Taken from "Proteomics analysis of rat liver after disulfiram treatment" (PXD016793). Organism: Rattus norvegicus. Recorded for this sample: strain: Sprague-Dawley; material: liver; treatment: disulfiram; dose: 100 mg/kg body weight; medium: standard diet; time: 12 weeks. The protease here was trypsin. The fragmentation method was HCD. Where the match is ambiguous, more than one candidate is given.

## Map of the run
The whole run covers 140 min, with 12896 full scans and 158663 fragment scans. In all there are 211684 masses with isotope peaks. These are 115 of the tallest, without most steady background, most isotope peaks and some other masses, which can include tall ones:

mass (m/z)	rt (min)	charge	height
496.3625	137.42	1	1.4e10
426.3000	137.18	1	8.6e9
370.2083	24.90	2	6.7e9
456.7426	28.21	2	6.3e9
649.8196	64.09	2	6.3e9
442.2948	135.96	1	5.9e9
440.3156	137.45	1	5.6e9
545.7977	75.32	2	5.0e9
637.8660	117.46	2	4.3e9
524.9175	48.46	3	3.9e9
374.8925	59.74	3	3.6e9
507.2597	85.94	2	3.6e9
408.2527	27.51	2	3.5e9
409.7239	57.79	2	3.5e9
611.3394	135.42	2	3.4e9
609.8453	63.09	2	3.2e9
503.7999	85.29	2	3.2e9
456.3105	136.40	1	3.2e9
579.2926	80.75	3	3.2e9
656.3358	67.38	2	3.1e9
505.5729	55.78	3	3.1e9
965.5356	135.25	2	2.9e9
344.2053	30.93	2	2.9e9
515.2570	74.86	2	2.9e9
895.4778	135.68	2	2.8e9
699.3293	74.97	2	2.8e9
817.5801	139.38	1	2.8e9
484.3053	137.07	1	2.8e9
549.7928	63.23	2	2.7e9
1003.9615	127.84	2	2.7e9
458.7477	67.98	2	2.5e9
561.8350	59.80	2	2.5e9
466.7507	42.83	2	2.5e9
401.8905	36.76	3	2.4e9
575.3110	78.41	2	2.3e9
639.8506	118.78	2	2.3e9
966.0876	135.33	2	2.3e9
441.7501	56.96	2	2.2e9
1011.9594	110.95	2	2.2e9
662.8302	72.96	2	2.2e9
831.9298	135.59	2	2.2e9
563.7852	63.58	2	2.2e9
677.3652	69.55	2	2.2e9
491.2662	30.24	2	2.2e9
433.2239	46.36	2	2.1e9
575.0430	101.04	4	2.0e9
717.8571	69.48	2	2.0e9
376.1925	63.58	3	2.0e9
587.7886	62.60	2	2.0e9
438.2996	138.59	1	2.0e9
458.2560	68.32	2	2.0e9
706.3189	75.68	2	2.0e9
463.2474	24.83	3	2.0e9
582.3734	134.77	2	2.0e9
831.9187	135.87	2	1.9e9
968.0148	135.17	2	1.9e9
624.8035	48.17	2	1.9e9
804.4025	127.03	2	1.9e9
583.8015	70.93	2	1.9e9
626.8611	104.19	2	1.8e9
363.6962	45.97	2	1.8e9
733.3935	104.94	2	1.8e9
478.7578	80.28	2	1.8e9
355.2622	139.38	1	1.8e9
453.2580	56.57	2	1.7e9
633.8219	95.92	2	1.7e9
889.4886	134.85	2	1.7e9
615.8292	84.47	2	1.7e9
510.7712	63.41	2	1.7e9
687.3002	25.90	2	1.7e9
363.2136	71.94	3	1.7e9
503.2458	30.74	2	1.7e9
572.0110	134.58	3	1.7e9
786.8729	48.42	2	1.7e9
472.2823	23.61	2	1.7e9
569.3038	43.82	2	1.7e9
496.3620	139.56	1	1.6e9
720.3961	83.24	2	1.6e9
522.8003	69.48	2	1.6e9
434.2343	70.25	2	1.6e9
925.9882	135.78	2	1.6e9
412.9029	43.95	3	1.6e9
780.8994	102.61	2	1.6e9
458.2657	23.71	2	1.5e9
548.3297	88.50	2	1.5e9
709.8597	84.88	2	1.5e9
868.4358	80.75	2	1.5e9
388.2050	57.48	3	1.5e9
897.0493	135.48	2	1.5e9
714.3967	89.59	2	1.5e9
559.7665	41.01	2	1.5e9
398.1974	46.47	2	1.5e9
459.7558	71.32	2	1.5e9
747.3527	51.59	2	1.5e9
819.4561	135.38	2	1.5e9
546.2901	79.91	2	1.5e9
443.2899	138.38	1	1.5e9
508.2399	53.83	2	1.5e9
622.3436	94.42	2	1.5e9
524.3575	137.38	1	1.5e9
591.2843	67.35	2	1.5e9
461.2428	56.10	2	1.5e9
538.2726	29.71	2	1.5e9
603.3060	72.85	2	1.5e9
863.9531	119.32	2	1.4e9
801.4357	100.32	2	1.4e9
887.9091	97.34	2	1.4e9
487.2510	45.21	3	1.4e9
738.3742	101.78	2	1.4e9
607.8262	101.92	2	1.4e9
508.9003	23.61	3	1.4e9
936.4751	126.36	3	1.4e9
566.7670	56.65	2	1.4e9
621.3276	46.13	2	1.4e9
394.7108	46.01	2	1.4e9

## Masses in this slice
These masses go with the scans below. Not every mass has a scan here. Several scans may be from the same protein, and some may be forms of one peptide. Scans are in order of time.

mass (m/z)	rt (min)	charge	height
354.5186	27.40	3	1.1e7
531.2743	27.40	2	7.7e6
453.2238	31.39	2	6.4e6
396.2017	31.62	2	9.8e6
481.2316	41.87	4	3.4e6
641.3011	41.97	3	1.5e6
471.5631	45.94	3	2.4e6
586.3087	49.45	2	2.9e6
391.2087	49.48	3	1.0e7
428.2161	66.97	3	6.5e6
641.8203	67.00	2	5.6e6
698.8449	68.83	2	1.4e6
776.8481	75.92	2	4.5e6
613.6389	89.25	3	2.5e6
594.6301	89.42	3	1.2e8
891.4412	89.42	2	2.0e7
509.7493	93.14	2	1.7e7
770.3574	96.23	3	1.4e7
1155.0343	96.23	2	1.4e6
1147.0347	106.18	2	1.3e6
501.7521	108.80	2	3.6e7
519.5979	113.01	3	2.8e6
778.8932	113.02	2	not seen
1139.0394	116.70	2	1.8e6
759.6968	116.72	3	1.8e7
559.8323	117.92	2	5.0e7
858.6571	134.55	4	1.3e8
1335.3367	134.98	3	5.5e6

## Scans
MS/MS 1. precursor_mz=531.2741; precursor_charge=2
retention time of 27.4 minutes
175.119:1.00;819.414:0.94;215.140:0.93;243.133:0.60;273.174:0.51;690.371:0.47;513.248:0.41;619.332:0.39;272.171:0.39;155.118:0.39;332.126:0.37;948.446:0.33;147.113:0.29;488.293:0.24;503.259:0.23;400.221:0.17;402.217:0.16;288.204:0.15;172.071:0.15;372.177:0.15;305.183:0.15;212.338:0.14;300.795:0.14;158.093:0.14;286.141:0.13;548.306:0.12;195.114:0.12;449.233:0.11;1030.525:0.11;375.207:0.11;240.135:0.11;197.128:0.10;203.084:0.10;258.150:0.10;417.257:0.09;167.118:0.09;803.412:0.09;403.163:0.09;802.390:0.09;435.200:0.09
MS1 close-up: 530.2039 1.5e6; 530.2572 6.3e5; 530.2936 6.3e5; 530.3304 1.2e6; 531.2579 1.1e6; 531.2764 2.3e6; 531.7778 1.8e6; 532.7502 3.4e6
Annotated peaks: 175.12 = y1, 417.26 = y3, 488.29 = y4, 619.33 = y5, 690.37 = y6, 819.41 = y7, 243.13 = b2, 372.18 = b3, 158.09 = y1-17, 802.39 = y7-17, 215.14 = a2, 203.08 = internal-AM, 332.13 = internal-EAM, 403.16 = internal-EAMA
Best match: LEEAMANKR - very high, 99%
Source protein: Glutathione S-transferase omega-1 (Gsto1, Q9Z339)

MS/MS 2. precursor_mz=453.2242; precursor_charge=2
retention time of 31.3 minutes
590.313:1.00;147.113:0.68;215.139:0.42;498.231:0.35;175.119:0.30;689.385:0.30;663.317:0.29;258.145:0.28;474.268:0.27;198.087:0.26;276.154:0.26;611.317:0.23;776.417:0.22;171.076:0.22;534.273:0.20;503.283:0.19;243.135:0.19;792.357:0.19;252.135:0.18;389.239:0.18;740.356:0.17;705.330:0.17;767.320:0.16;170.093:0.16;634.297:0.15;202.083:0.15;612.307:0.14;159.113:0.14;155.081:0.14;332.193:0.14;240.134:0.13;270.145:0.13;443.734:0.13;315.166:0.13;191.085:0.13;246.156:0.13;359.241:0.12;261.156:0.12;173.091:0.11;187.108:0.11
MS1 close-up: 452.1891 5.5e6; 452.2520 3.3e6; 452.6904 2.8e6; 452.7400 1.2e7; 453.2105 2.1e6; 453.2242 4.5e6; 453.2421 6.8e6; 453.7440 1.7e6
Against scan 1, this peptide measures about 156.10 Da lighter. The peaks in common include that scan's b2. Shifted by that mass: scan 1's y3 to 261.16 (y2 here), y4 to 332.19 (y3 here), y6 to 534.27 (y5 here), y7 to 663.32 (y6 here).
Annotated peaks: 147.11 = y1, 261.16 = y2, 332.19 = y3, 534.27 = y5, 663.32 = y6, 792.36 = y7, 243.14 = b2, 315.17 = y3-17, 215.14 = a2
Best match: LEEAMANK - very high, 99%
Source protein: Glutathione S-transferase omega-1 (Gsto1, Q9Z339)
Likely interfering peptide: QSVSNLEK (2+, m/z 452.74): 276.15 = y2, 389.24 = y3, 503.28 = y4, 590.31 = y5, 689.39 = y6, 776.42 = y7

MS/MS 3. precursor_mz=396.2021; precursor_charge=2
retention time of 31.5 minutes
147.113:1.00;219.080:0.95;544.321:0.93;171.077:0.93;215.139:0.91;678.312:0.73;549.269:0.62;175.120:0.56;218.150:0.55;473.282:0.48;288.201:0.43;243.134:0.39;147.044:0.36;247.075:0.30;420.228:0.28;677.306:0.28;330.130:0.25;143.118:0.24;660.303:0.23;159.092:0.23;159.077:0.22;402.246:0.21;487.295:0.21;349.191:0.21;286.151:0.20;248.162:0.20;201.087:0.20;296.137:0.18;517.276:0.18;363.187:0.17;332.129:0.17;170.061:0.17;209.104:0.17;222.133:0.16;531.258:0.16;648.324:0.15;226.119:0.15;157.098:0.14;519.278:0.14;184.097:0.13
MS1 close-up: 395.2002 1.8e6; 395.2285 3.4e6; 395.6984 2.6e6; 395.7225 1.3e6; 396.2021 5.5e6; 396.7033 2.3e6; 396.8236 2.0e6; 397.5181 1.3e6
Annotated peaks: 147.11 = y1, 218.15 = y2, 349.19 = y3, 420.23 = y4, 549.27 = y5, 678.31 = y6, 243.13 = b2, 531.26 = y5-18, 660.30 = y6-18, 215.14 = a2, 330.13 = internal-EEA, 332.13 = internal-EAM
Best match: LEEAMAK - very high, 99%
Source protein: a variant or close relative of Glutathione S-transferase omega-1 (Gsto1, Q9Z339)

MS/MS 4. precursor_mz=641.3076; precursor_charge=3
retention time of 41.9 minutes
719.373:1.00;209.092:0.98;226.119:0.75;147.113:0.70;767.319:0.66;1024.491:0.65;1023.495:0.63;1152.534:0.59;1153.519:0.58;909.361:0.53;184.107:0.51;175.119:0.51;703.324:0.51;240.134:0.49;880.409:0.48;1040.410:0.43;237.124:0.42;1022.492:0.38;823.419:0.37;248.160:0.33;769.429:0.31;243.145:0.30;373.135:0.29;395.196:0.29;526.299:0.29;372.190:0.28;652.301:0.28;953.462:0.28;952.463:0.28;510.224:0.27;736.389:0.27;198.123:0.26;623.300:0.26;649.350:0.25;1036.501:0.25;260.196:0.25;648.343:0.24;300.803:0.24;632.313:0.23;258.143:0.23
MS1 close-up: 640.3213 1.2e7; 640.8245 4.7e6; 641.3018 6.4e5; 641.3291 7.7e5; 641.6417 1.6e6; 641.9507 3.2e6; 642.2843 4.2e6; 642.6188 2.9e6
Annotated peaks: 147.11 = y1, 260.20 = y2, 526.30 = y4, 769.43 = y6, 909.36 = b8, 1040.41 = b9, 237.12 = a2
Best match: TYDRDNSGMIDKHELK - high, 90%
Source protein: Programmed cell death protein 6 (Pdcd6, G3V7W1)
Likely interfering peptide: NKEDQYEHLDAADM(ox)TK (3+, m/z 641.95): 243.15 = b2, 248.16 = y2, 372.19 = b3, 395.20 = y3, 510.22 = y4, 652.30 = y6, 767.32 = y7, 880.41 = y8

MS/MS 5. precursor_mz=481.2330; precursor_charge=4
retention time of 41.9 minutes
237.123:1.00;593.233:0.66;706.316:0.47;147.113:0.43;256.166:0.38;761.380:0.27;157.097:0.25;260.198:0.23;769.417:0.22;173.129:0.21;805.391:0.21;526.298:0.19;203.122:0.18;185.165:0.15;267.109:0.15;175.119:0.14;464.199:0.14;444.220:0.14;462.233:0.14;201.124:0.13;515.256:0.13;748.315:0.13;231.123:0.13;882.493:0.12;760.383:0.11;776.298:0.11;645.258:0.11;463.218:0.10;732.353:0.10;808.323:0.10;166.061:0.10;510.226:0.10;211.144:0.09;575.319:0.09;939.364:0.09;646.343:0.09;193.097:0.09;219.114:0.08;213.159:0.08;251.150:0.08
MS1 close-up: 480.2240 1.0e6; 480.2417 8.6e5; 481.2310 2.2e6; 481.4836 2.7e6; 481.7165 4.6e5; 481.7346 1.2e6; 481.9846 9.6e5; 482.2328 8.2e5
The same neutral mass as scan 4, in a different charge state and at about the same time. Recurring here: that scan's y1, y2, y4 and y6.
Annotated peaks: 147.11 = y1, 260.20 = y2, 526.30 = y4, 769.42 = y6, 882.49 = y7, 237.12 = a2
Best match: TYDRDNSGMIDKHELK - high, 90%
Source protein: Programmed cell death protein 6 (Pdcd6, G3V7W1)
Likely interfering peptide: GVVLGGC(cam)GDK (2+, m/z 481.24): 157.10 = b2, 256.17 = b3, 593.23 = y6, 706.32 = y7, 805.39 = y8

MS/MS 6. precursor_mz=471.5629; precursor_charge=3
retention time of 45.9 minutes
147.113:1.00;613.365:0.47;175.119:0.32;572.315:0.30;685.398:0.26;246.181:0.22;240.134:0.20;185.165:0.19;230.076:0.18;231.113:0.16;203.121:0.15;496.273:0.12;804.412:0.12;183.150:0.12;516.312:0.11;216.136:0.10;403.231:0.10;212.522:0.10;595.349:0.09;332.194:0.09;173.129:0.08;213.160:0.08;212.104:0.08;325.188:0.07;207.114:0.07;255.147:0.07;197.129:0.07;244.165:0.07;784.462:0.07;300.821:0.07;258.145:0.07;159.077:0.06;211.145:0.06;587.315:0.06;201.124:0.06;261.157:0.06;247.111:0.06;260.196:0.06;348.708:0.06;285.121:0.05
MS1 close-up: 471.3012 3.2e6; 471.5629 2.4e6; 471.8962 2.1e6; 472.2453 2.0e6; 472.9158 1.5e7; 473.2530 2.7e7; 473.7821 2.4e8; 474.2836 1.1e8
Against scan 2, the neutral mass is about 507.23 Da heavier. Recurring here: scan 2's y1, y2 and y3.
Annotated peaks: 147.11 = y1, 261.16 = y2, 332.19 = y3, 587.32 = b5-18
Best match: EFSKLEEAM(ox)ANK - high, 90%
Source protein: Glutathione S-transferase omega-1 (Gsto1, Q9Z339)

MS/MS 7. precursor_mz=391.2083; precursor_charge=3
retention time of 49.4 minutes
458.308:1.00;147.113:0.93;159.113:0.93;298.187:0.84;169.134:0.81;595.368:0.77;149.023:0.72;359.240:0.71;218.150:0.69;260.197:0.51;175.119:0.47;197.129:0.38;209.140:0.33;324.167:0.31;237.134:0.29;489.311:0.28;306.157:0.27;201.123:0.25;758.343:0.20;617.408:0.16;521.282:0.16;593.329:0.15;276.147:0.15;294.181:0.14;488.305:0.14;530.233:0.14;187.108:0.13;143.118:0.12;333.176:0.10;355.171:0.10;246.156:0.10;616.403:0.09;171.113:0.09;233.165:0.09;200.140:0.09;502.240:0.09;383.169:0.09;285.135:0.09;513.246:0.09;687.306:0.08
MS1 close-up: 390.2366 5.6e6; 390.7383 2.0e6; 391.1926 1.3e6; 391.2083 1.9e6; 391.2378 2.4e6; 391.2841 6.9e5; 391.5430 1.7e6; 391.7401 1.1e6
Annotated peaks: 147.11 = y1, 218.15 = y2, 333.18 = y3, 593.33 = y5, 197.13 = b2, 200.14 = y2-18, 201.12 = y2-17, 169.13 = a2, 383.17 = internal-ASSH, 513.25 = internal-HFID
Best match: PVASSHFIDAK - very high, 99%
Source protein: Glutathione S-transferase omega-1 (Gsto1, Q9Z339)

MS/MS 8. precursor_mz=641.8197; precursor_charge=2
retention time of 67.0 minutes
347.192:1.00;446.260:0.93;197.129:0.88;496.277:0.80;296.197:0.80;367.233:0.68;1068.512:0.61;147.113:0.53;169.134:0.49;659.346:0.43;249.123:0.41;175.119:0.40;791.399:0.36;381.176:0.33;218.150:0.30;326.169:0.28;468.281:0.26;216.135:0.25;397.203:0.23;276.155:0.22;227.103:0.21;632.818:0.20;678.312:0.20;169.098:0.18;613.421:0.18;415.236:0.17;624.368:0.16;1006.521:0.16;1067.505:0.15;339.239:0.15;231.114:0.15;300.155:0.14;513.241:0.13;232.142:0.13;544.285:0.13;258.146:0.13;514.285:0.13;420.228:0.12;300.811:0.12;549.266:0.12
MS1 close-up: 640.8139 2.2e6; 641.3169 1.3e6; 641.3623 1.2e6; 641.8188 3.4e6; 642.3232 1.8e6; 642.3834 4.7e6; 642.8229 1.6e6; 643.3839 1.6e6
Relative to scan 3, the neutral mass is about 491.24 Da heavier. The peaks in common include that scan's y1, y2, y4, y5 and y6.
Annotated peaks: 147.11 = y1, 218.15 = y2, 420.23 = y4, 549.27 = y5, 678.31 = y6, 791.40 = y7, 1006.52 = y9, 249.12 = a2, 632.82 = precursor-18(2+)
Best match: EFSKLEEAMAK - very high, 99%
Source protein: a variant or close relative of Glutathione S-transferase omega-1 (Gsto1, Q9Z339)

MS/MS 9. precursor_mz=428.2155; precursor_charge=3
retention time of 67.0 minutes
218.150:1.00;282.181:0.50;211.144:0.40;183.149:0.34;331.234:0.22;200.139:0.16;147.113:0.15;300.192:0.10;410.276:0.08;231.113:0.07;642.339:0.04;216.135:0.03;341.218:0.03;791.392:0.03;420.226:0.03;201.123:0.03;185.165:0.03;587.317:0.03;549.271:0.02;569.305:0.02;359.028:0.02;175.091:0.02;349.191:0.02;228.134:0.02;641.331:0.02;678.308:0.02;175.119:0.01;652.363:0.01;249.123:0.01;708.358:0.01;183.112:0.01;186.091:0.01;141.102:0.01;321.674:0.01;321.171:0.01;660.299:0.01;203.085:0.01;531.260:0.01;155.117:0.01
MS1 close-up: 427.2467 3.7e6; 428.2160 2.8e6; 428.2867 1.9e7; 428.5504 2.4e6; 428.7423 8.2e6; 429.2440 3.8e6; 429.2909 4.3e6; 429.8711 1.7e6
Same neutral mass as scan 8, in a different charge state and at about the same time. The peaks in common include scan 8's y1, y2, y4, y5, y6 and y7.
Annotated peaks: 147.11 = y1, 218.15 = y2, 349.19 = y3, 420.23 = y4, 549.27 = y5, 678.31 = y6, 791.39 = y7, 200.14 = y2-18, 201.12 = y2-17, 531.26 = y5-18, 660.30 = y6-18, 587.32 = b5-18, 249.12 = a2
Best match: EFSKLEEAMAK - very high, 99%
Source protein: a variant or close relative of Glutathione S-transferase omega-1 (Gsto1, Q9Z339)

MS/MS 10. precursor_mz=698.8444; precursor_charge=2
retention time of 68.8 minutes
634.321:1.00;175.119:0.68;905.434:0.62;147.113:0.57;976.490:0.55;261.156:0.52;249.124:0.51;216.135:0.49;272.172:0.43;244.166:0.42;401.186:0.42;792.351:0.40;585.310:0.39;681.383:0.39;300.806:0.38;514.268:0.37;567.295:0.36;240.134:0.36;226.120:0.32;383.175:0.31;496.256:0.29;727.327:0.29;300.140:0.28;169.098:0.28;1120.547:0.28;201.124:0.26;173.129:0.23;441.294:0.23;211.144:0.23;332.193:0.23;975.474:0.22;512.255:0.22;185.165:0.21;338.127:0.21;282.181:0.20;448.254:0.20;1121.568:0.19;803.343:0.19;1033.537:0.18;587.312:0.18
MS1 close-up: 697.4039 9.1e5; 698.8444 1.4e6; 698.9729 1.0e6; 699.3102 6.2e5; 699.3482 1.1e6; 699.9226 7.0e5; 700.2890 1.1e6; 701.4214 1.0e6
Against scan 6, the neutral mass is about 15.99 Da lighter. The peaks in common include scan 6's y1, y2 and y3.
Annotated peaks: 147.11 = y1, 261.16 = y2, 332.19 = y3, 792.35 = y7, 905.43 = y8, 1033.54 = y9, 634.32 = y11(2+), 587.31 = b5-18, 249.12 = a2
Best match: EFSKLEEAMANK - very high, 99%
Source protein: Glutathione S-transferase omega-1 (Gsto1, Q9Z339)

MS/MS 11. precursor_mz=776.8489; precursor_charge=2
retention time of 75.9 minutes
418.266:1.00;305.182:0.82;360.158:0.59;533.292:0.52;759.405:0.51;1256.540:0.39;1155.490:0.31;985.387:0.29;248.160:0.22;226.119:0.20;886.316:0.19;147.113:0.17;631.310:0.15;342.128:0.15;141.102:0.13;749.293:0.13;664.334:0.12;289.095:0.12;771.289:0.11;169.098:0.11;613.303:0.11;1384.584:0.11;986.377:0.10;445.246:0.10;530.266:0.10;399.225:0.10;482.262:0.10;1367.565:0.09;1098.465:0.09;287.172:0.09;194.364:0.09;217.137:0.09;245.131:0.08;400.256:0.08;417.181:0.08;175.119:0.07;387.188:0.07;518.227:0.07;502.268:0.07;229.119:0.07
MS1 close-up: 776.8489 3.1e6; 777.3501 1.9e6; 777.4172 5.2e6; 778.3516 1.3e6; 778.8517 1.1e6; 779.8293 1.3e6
Annotated peaks: 175.12 = y1, 771.29 = y5, 886.32 = y6, 985.39 = y7, 1098.47 = y8, 1155.49 = y9, 1256.54 = y10, 1384.58 = y11, 169.10 = b2, 1367.57 = y11-17, 141.10 = a2
Best match: APQTGIVDEC(cam)C(cam)FR - very high, 99%
Source protein: Insulin-like growth factor 1 (Igf1, P08025)

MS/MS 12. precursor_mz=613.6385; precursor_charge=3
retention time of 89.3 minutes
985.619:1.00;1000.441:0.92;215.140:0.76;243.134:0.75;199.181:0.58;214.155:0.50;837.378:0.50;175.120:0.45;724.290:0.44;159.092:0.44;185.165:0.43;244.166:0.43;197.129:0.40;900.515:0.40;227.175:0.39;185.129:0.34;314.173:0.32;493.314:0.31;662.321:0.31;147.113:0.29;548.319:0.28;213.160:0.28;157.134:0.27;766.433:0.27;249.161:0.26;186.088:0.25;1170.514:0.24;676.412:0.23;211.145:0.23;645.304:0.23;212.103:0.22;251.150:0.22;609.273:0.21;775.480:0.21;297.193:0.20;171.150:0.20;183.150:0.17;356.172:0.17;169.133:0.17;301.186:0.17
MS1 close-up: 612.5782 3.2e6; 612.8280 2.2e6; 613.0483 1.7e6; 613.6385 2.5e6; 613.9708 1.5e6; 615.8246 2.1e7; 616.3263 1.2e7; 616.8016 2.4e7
Annotated peaks: 147.11 = y1, 244.17 = y2, 1170.51 = y9, 243.13 = b2, 314.17 = b3, 215.14 = a2
Best match: LEALELNEC(cam)IDH(cam)TPK - very low, 35% or something else - moderate, 65%
Source protein: Glutathione S-transferase omega-1 (Gsto1, Q9Z339), if the peptide is right

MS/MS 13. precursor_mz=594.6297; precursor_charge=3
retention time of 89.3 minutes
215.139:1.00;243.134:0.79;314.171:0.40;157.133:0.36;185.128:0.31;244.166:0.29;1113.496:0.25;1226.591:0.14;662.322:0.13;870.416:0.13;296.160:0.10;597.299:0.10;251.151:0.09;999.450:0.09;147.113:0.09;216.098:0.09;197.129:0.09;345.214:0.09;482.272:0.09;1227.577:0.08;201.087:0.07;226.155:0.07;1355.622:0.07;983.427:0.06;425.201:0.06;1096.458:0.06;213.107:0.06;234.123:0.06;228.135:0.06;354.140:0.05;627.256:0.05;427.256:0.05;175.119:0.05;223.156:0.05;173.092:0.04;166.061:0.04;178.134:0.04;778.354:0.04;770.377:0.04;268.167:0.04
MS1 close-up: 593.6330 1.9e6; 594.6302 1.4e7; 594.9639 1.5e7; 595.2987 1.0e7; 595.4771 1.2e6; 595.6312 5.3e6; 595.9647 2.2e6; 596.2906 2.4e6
Annotated peaks: 147.11 = y1, 244.17 = y2, 345.21 = y3, 482.27 = y4, 597.30 = y5, 870.42 = y7, 999.45 = y8, 1113.50 = y9, 1226.59 = y10, 1355.62 = y11, 770.38 = y13(2+), 243.13 = b2, 314.17 = b3, 427.26 = b4, 226.16 = y2-18, 1096.46 = y9-17, 296.16 = b3-18, 215.14 = a2, 157.13 = internal-AL-28, 173.09 = internal-EA-28, 185.13 = internal-AL, 201.09 = internal-EA, 228.14 = internal-LN, 354.14 = internal-DHT
Best match: LEALELNEC(cam)IDHTPK - very high, 99%
Source protein: Glutathione S-transferase omega-1 (Gsto1, Q9Z339)

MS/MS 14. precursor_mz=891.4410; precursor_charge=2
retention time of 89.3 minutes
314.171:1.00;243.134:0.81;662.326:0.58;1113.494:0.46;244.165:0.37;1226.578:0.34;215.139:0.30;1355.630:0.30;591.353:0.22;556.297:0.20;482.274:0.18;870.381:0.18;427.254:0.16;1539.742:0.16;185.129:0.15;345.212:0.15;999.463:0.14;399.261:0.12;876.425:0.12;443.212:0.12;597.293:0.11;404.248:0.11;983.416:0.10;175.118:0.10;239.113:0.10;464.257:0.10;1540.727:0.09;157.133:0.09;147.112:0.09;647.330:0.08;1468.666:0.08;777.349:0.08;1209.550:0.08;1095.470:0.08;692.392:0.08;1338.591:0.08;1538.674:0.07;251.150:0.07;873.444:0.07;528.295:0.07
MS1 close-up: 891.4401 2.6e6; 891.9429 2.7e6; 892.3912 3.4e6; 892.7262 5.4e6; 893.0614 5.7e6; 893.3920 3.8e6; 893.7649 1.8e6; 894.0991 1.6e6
Same neutral mass as scan 13, in a different charge state and at about the same time. The peaks in common include that scan's y2, y3, y4, y5, y8, y9, y10 and y11.
Annotated peaks: 147.11 = y1, 244.17 = y2, 345.21 = y3, 482.27 = y4, 597.29 = y5, 999.46 = y8, 1113.49 = y9, 1226.58 = y10, 1355.63 = y11, 1539.74 = y13, 243.13 = b2, 314.17 = b3, 427.25 = b4, 556.30 = b5, 464.26 = y4-18, 1209.55 = y10-17, 1338.59 = y11-17, 215.14 = a2, 399.26 = a4, 157.13 = internal-AL-28, 185.13 = internal-AL, 239.11 = internal-HT, 443.21 = internal-EALE
Best match: LEALELNEC(cam)IDHTPK - very high, 99%
Source protein: Glutathione S-transferase omega-1 (Gsto1, Q9Z339)

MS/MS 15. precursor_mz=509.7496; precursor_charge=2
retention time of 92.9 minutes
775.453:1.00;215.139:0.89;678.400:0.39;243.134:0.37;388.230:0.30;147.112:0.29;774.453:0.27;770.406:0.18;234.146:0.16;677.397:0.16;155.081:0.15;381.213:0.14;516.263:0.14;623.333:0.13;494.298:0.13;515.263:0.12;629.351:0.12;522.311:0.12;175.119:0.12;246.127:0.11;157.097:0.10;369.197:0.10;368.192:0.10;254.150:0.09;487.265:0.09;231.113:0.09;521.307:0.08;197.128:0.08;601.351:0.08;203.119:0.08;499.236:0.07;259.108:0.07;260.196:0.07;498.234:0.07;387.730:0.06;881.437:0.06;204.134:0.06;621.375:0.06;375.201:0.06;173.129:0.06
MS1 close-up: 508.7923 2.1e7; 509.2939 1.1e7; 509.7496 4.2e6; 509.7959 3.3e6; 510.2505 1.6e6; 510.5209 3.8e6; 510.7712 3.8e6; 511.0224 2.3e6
Annotated peaks: 147.11 = y1, 234.15 = y2, 381.21 = y3, 494.30 = y4, 623.33 = y5, 770.41 = y6
Best match: M(ox)TFELFSK - high, 90%
Source protein: Glutathione S-transferase omega-1 (Gsto1, Q9Z339)

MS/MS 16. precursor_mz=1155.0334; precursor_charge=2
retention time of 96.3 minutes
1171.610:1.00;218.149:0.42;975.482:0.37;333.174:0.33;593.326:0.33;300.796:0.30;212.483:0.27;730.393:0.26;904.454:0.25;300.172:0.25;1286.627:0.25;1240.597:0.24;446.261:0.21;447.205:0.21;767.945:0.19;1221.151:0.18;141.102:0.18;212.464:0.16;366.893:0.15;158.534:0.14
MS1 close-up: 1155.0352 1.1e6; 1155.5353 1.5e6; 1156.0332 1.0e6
Compared with scan 7, this peptide measures about 1137.45 Da heavier. Recurring here: that scan's y2, y3 and y5.
Annotated peaks: 218.15 = y2, 333.17 = y3, 446.26 = y4, 593.33 = y5, 730.39 = y6, 904.45 = y8, 975.48 = y9, 1171.61 = y11, 1286.63 = y12, 300.17 = b2, 447.21 = b3
Best match: LWM(ox)ATM(ox)QEDPVASSHFIDAK - very high, 99%
Source protein: Glutathione S-transferase omega-1 (Gsto1, Q9Z339)

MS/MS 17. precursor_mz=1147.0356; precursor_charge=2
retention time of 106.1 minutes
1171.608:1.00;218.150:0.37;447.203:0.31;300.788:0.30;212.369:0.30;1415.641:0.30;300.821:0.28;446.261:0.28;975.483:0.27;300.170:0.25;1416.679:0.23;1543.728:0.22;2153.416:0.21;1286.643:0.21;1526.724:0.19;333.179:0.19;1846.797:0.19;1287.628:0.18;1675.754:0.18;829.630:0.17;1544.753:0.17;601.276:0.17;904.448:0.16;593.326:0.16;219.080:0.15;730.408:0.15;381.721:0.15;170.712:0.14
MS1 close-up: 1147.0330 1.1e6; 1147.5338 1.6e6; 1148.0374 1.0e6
Compared with scan 16, the neutral mass is about 16.00 Da lighter. Recurring here: that scan's y2, y3, y4, y5, y8, y9, y11 and y12.
Annotated peaks: 218.15 = y2, 333.18 = y3, 446.26 = y4, 593.33 = y5, 904.45 = y8, 975.48 = y9, 1171.61 = y11, 1286.64 = y12, 1543.73 = y14, 300.17 = b2, 447.20 = b3, 1526.72 = y14-17, 601.28 = b5-18, 219.08 = internal-M(ox)A
Best match: LWM(ox)ATMQEDPVASSHFIDAK - very high, 98%
Source protein: Glutathione S-transferase omega-1 (Gsto1, Q9Z339)

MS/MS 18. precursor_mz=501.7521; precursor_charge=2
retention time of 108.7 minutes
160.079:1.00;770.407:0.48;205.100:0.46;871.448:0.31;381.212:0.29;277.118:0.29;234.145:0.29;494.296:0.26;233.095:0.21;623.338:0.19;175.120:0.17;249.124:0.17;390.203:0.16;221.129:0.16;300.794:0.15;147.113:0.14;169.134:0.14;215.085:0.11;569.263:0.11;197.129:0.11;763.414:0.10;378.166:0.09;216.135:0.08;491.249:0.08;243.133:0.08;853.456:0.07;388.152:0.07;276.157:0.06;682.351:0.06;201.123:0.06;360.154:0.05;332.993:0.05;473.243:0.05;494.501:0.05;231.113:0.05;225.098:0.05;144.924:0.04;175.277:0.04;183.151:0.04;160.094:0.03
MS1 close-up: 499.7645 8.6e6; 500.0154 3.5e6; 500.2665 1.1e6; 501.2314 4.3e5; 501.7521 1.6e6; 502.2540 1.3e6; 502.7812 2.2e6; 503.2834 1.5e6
Compared with scan 15, this peptide measures about 16.00 Da lighter. Shared peaks include that scan's y1, y2, y3, y4, y5 and y6.
Annotated peaks: 147.11 = y1, 234.15 = y2, 381.21 = y3, 494.30 = y4, 623.34 = y5, 770.41 = y6, 871.45 = y7, 233.10 = b2, 216.14 = y2-18, 215.09 = b2-18, 205.10 = a2, 221.13 = internal-TF-28, 231.11 = internal-TF-18, 243.13 = internal-EL, 249.12 = internal-TF, 277.12 = internal-FE, 360.15 = internal-TFE-18, 378.17 = internal-TFE, 390.20 = internal-FEL, 491.25 = internal-TFEL
Best match: MTFELFSK - very high, 99%
Source protein: Glutathione S-transferase omega-1 (Gsto1, Q9Z339)

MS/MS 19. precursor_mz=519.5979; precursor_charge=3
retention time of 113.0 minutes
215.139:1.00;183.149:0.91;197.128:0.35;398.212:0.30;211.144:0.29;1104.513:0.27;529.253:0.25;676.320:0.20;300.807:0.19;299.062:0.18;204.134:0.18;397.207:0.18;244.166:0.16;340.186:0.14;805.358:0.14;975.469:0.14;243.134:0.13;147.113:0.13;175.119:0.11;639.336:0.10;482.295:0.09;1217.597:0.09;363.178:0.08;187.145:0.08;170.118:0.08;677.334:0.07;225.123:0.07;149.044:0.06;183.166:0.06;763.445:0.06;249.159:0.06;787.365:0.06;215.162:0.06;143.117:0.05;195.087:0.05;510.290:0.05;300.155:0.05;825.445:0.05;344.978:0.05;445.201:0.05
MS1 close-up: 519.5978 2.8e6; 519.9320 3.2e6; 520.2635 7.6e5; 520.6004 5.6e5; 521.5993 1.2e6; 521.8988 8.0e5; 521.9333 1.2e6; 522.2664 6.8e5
Annotated peaks: 147.11 = y1, 204.13 = y2, 398.21 = y4, 529.25 = y5, 676.32 = y6, 805.36 = y7, 975.47 = y9, 1104.51 = y10, 1217.60 = y11, 243.13 = b2, 340.19 = b3, 639.34 = b6, 677.33 = b12(2+), 787.37 = y7-18, 225.12 = b2-18, 215.14 = a2, 183.15 = internal-IP-28, 195.09 = internal-GH, 211.14 = internal-IP, 300.16 = internal-IEG, 397.21 = internal-PIEG, 510.29 = internal-PIEGL
Best match: EIPIEGLEFMGHGK - very high, 99%
Source protein: RCG21156 (Triap1, A6J1U8)

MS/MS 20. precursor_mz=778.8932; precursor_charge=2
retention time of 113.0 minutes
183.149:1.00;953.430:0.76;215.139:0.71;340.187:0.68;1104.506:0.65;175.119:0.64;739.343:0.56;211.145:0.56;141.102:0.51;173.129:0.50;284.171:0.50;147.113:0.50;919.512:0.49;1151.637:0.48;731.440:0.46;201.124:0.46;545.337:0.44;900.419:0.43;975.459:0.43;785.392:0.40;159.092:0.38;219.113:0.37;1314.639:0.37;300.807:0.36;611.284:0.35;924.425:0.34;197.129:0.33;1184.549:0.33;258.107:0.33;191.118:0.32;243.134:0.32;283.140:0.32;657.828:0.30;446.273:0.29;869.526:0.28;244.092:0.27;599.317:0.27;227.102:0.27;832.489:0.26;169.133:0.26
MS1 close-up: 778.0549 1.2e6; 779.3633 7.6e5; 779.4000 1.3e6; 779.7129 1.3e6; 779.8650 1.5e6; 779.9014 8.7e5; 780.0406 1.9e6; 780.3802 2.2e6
The same neutral mass as scan 19, in a different charge state and at about the same time. The peaks in common include that scan's b2, b3, y1, y9 and y10.
Annotated peaks: 147.11 = y1, 975.46 = y9, 1104.51 = y10, 1314.64 = y12, 657.83 = y12(2+), 243.13 = b2, 340.19 = b3, 215.14 = a2
Best match: EIPIEGLEFMGHGK - high, 90%
Source protein: RCG21156 (Triap1, A6J1U8)

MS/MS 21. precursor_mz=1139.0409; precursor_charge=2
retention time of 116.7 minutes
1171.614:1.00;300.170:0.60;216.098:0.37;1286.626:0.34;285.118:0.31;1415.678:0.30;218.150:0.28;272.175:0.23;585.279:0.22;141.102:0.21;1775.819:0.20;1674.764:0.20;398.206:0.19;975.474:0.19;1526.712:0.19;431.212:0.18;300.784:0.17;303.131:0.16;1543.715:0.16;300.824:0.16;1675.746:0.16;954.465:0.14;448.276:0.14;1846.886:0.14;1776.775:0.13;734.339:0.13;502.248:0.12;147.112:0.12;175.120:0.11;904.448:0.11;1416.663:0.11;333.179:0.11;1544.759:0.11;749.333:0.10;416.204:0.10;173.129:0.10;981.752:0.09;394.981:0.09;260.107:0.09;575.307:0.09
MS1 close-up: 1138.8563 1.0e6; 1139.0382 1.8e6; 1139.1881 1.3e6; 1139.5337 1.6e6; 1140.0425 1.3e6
Against scan 17, the neutral mass is about 15.99 Da lighter. The peaks in common include scan 17's b2, y2, y3, y8, y9, y11, y12 and y14. Shifted by that mass: that scan's b3 to 431.21.
Annotated peaks: 147.11 = y1, 218.15 = y2, 333.18 = y3, 904.45 = y8, 975.47 = y9, 1171.61 = y11, 1286.63 = y12, 1415.68 = y13, 1543.72 = y14, 1674.76 = y15, 1775.82 = y16, 1846.89 = y17, 300.17 = b2, 431.21 = b3, 502.25 = b4, 734.34 = b6, 575.31 = y5-18, 1526.71 = y14-17, 585.28 = b5-18, 272.18 = a2, 260.11 = internal-MQ
Best match: LWMATMQEDPVASSHFIDAK - very high, 99%
Source protein: Glutathione S-transferase omega-1 (Gsto1, Q9Z339)

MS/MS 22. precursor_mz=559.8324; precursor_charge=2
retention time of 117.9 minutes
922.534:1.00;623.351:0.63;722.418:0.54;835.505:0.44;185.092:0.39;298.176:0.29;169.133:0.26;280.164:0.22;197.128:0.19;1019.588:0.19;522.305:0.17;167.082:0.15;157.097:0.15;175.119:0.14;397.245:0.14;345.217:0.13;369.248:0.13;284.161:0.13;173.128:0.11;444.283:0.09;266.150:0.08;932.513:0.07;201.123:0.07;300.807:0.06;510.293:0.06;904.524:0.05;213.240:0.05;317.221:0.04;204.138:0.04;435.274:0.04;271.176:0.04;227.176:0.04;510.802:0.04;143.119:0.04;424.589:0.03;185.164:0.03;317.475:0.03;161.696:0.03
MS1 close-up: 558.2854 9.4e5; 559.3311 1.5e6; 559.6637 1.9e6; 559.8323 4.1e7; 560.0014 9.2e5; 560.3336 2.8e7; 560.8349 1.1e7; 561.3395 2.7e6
Annotated peaks: 175.12 = y1, 435.27 = y3, 522.31 = y4, 623.35 = y5, 722.42 = y6, 835.51 = y7, 922.53 = y8, 1019.59 = y9, 510.29 = y9(2+), 197.13 = b2, 284.16 = b3, 397.25 = b4, 271.18 = y2-17, 904.52 = y8-18, 266.15 = b3-18, 169.13 = a2, 369.25 = a4, 157.10 = internal-PS-28, 167.08 = internal-PS-18, 173.13 = internal-SL-28, 185.09 = internal-PS, 201.12 = internal-SL, 280.16 = internal-PSL-18, 298.18 = internal-PSL
Best match: VPSLVTSFIR - very high, 99%
Source protein: Glutathione S-transferase omega-1 (Gsto1, Q9Z339)

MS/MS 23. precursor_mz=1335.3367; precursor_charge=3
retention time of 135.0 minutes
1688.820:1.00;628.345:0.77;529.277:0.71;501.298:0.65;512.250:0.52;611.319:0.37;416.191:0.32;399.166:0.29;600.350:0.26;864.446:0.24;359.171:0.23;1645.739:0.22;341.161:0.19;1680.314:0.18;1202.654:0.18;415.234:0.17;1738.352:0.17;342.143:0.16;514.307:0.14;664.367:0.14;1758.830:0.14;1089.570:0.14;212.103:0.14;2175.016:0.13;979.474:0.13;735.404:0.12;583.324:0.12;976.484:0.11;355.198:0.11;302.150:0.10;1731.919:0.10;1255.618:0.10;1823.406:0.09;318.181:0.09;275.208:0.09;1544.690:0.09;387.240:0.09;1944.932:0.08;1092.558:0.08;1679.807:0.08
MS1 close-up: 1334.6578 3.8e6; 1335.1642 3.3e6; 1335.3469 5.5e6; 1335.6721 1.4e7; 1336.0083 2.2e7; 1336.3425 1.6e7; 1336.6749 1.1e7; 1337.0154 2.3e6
Annotated peaks: 275.21 = y2, 501.30 = y4, 664.37 = y5, 735.40 = y6, 864.45 = y7, 979.47 = y8, 1092.56 = y9, 1255.62 = y10, 1544.69 = y12, 1645.74 = y13, 1758.83 = y14, 1944.93 = y16, 2175.02 = y18, 1688.82 = y29(2+), 1738.35 = y30(2+), 1823.41 = y32(2+), 212.10 = b2, 359.17 = b3, 416.19 = b4, 529.28 = b5, 628.35 = b6, 1680.31 = y29-17(2+), 341.16 = b3-18, 342.14 = b3-17, 399.17 = b4-17, 512.25 = b5-17, 611.32 = b6-17, 600.35 = a6, 302.15 = internal-PFG, 318.18 = internal-FGL, 355.20 = internal-PEK, 415.23 = internal-PFGL
Best match: NPFGLVPVLENTQGHLITESVITC(cam)EYLDEAYPEKK - very high, 99%
Source protein: Glutathione S-transferase omega-1 (Gsto1, Q9Z339)

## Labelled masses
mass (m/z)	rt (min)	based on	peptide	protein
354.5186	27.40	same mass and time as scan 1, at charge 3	LEEAMANKR	Gsto1
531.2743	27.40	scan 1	LEEAMANKR	Gsto1
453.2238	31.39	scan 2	LEEAMANK	Gsto1
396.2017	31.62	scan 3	LEEAMAK	a variant or close relative of Gsto1
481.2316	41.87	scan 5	TYDRDNSGMIDKHELK	Pdcd6
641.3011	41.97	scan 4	TYDRDNSGMIDKHELK	Pdcd6
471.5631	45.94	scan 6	EFSKLEEAM(ox)ANK	Gsto1
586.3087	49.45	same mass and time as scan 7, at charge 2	PVASSHFIDAK	Gsto1
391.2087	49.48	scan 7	PVASSHFIDAK	Gsto1
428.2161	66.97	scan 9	EFSKLEEAMAK	a variant or close relative of Gsto1
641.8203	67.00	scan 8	EFSKLEEAMAK	a variant or close relative of Gsto1
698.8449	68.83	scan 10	EFSKLEEAMANK	Gsto1
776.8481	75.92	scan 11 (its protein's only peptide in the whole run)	APQTGIVDEC(cam)C(cam)FR	Igf1 (rests on one peptide)
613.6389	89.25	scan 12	LEALELNEC(cam)IDH(cam)TPK (only a guess)	Gsto1, if the peptide is right
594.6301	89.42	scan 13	LEALELNEC(cam)IDHTPK	Gsto1
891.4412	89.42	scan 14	LEALELNEC(cam)IDHTPK	Gsto1
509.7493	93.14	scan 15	M(ox)TFELFSK	Gsto1
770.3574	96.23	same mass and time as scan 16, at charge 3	LWM(ox)ATM(ox)QEDPVASSHFIDAK	Gsto1
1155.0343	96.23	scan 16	LWM(ox)ATM(ox)QEDPVASSHFIDAK	Gsto1
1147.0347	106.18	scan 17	LWM(ox)ATMQEDPVASSHFIDAK	Gsto1
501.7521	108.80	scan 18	MTFELFSK	Gsto1
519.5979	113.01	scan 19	EIPIEGLEFMGHGK	Triap1
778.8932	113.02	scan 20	EIPIEGLEFMGHGK	Triap1
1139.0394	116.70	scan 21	LWMATMQEDPVASSHFIDAK	Gsto1
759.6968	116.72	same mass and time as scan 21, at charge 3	LWMATMQEDPVASSHFIDAK	Gsto1
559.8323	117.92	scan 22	VPSLVTSFIR	Gsto1
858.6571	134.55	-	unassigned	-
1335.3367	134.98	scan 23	NPFGLVPVLENTQGHLITESVITC(cam)EYLDEAYPEKK	Gsto1

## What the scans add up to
- Scans 1, 2, 3, 6, 7, 8, 9, 10, 13, 14, 15, 16, 17, 18, 21, 22 and 23: 11 peptides of Glutathione S-transferase omega-1 (Gsto1, Q9Z339) or of its close relatives. Scan 12 may belong here too.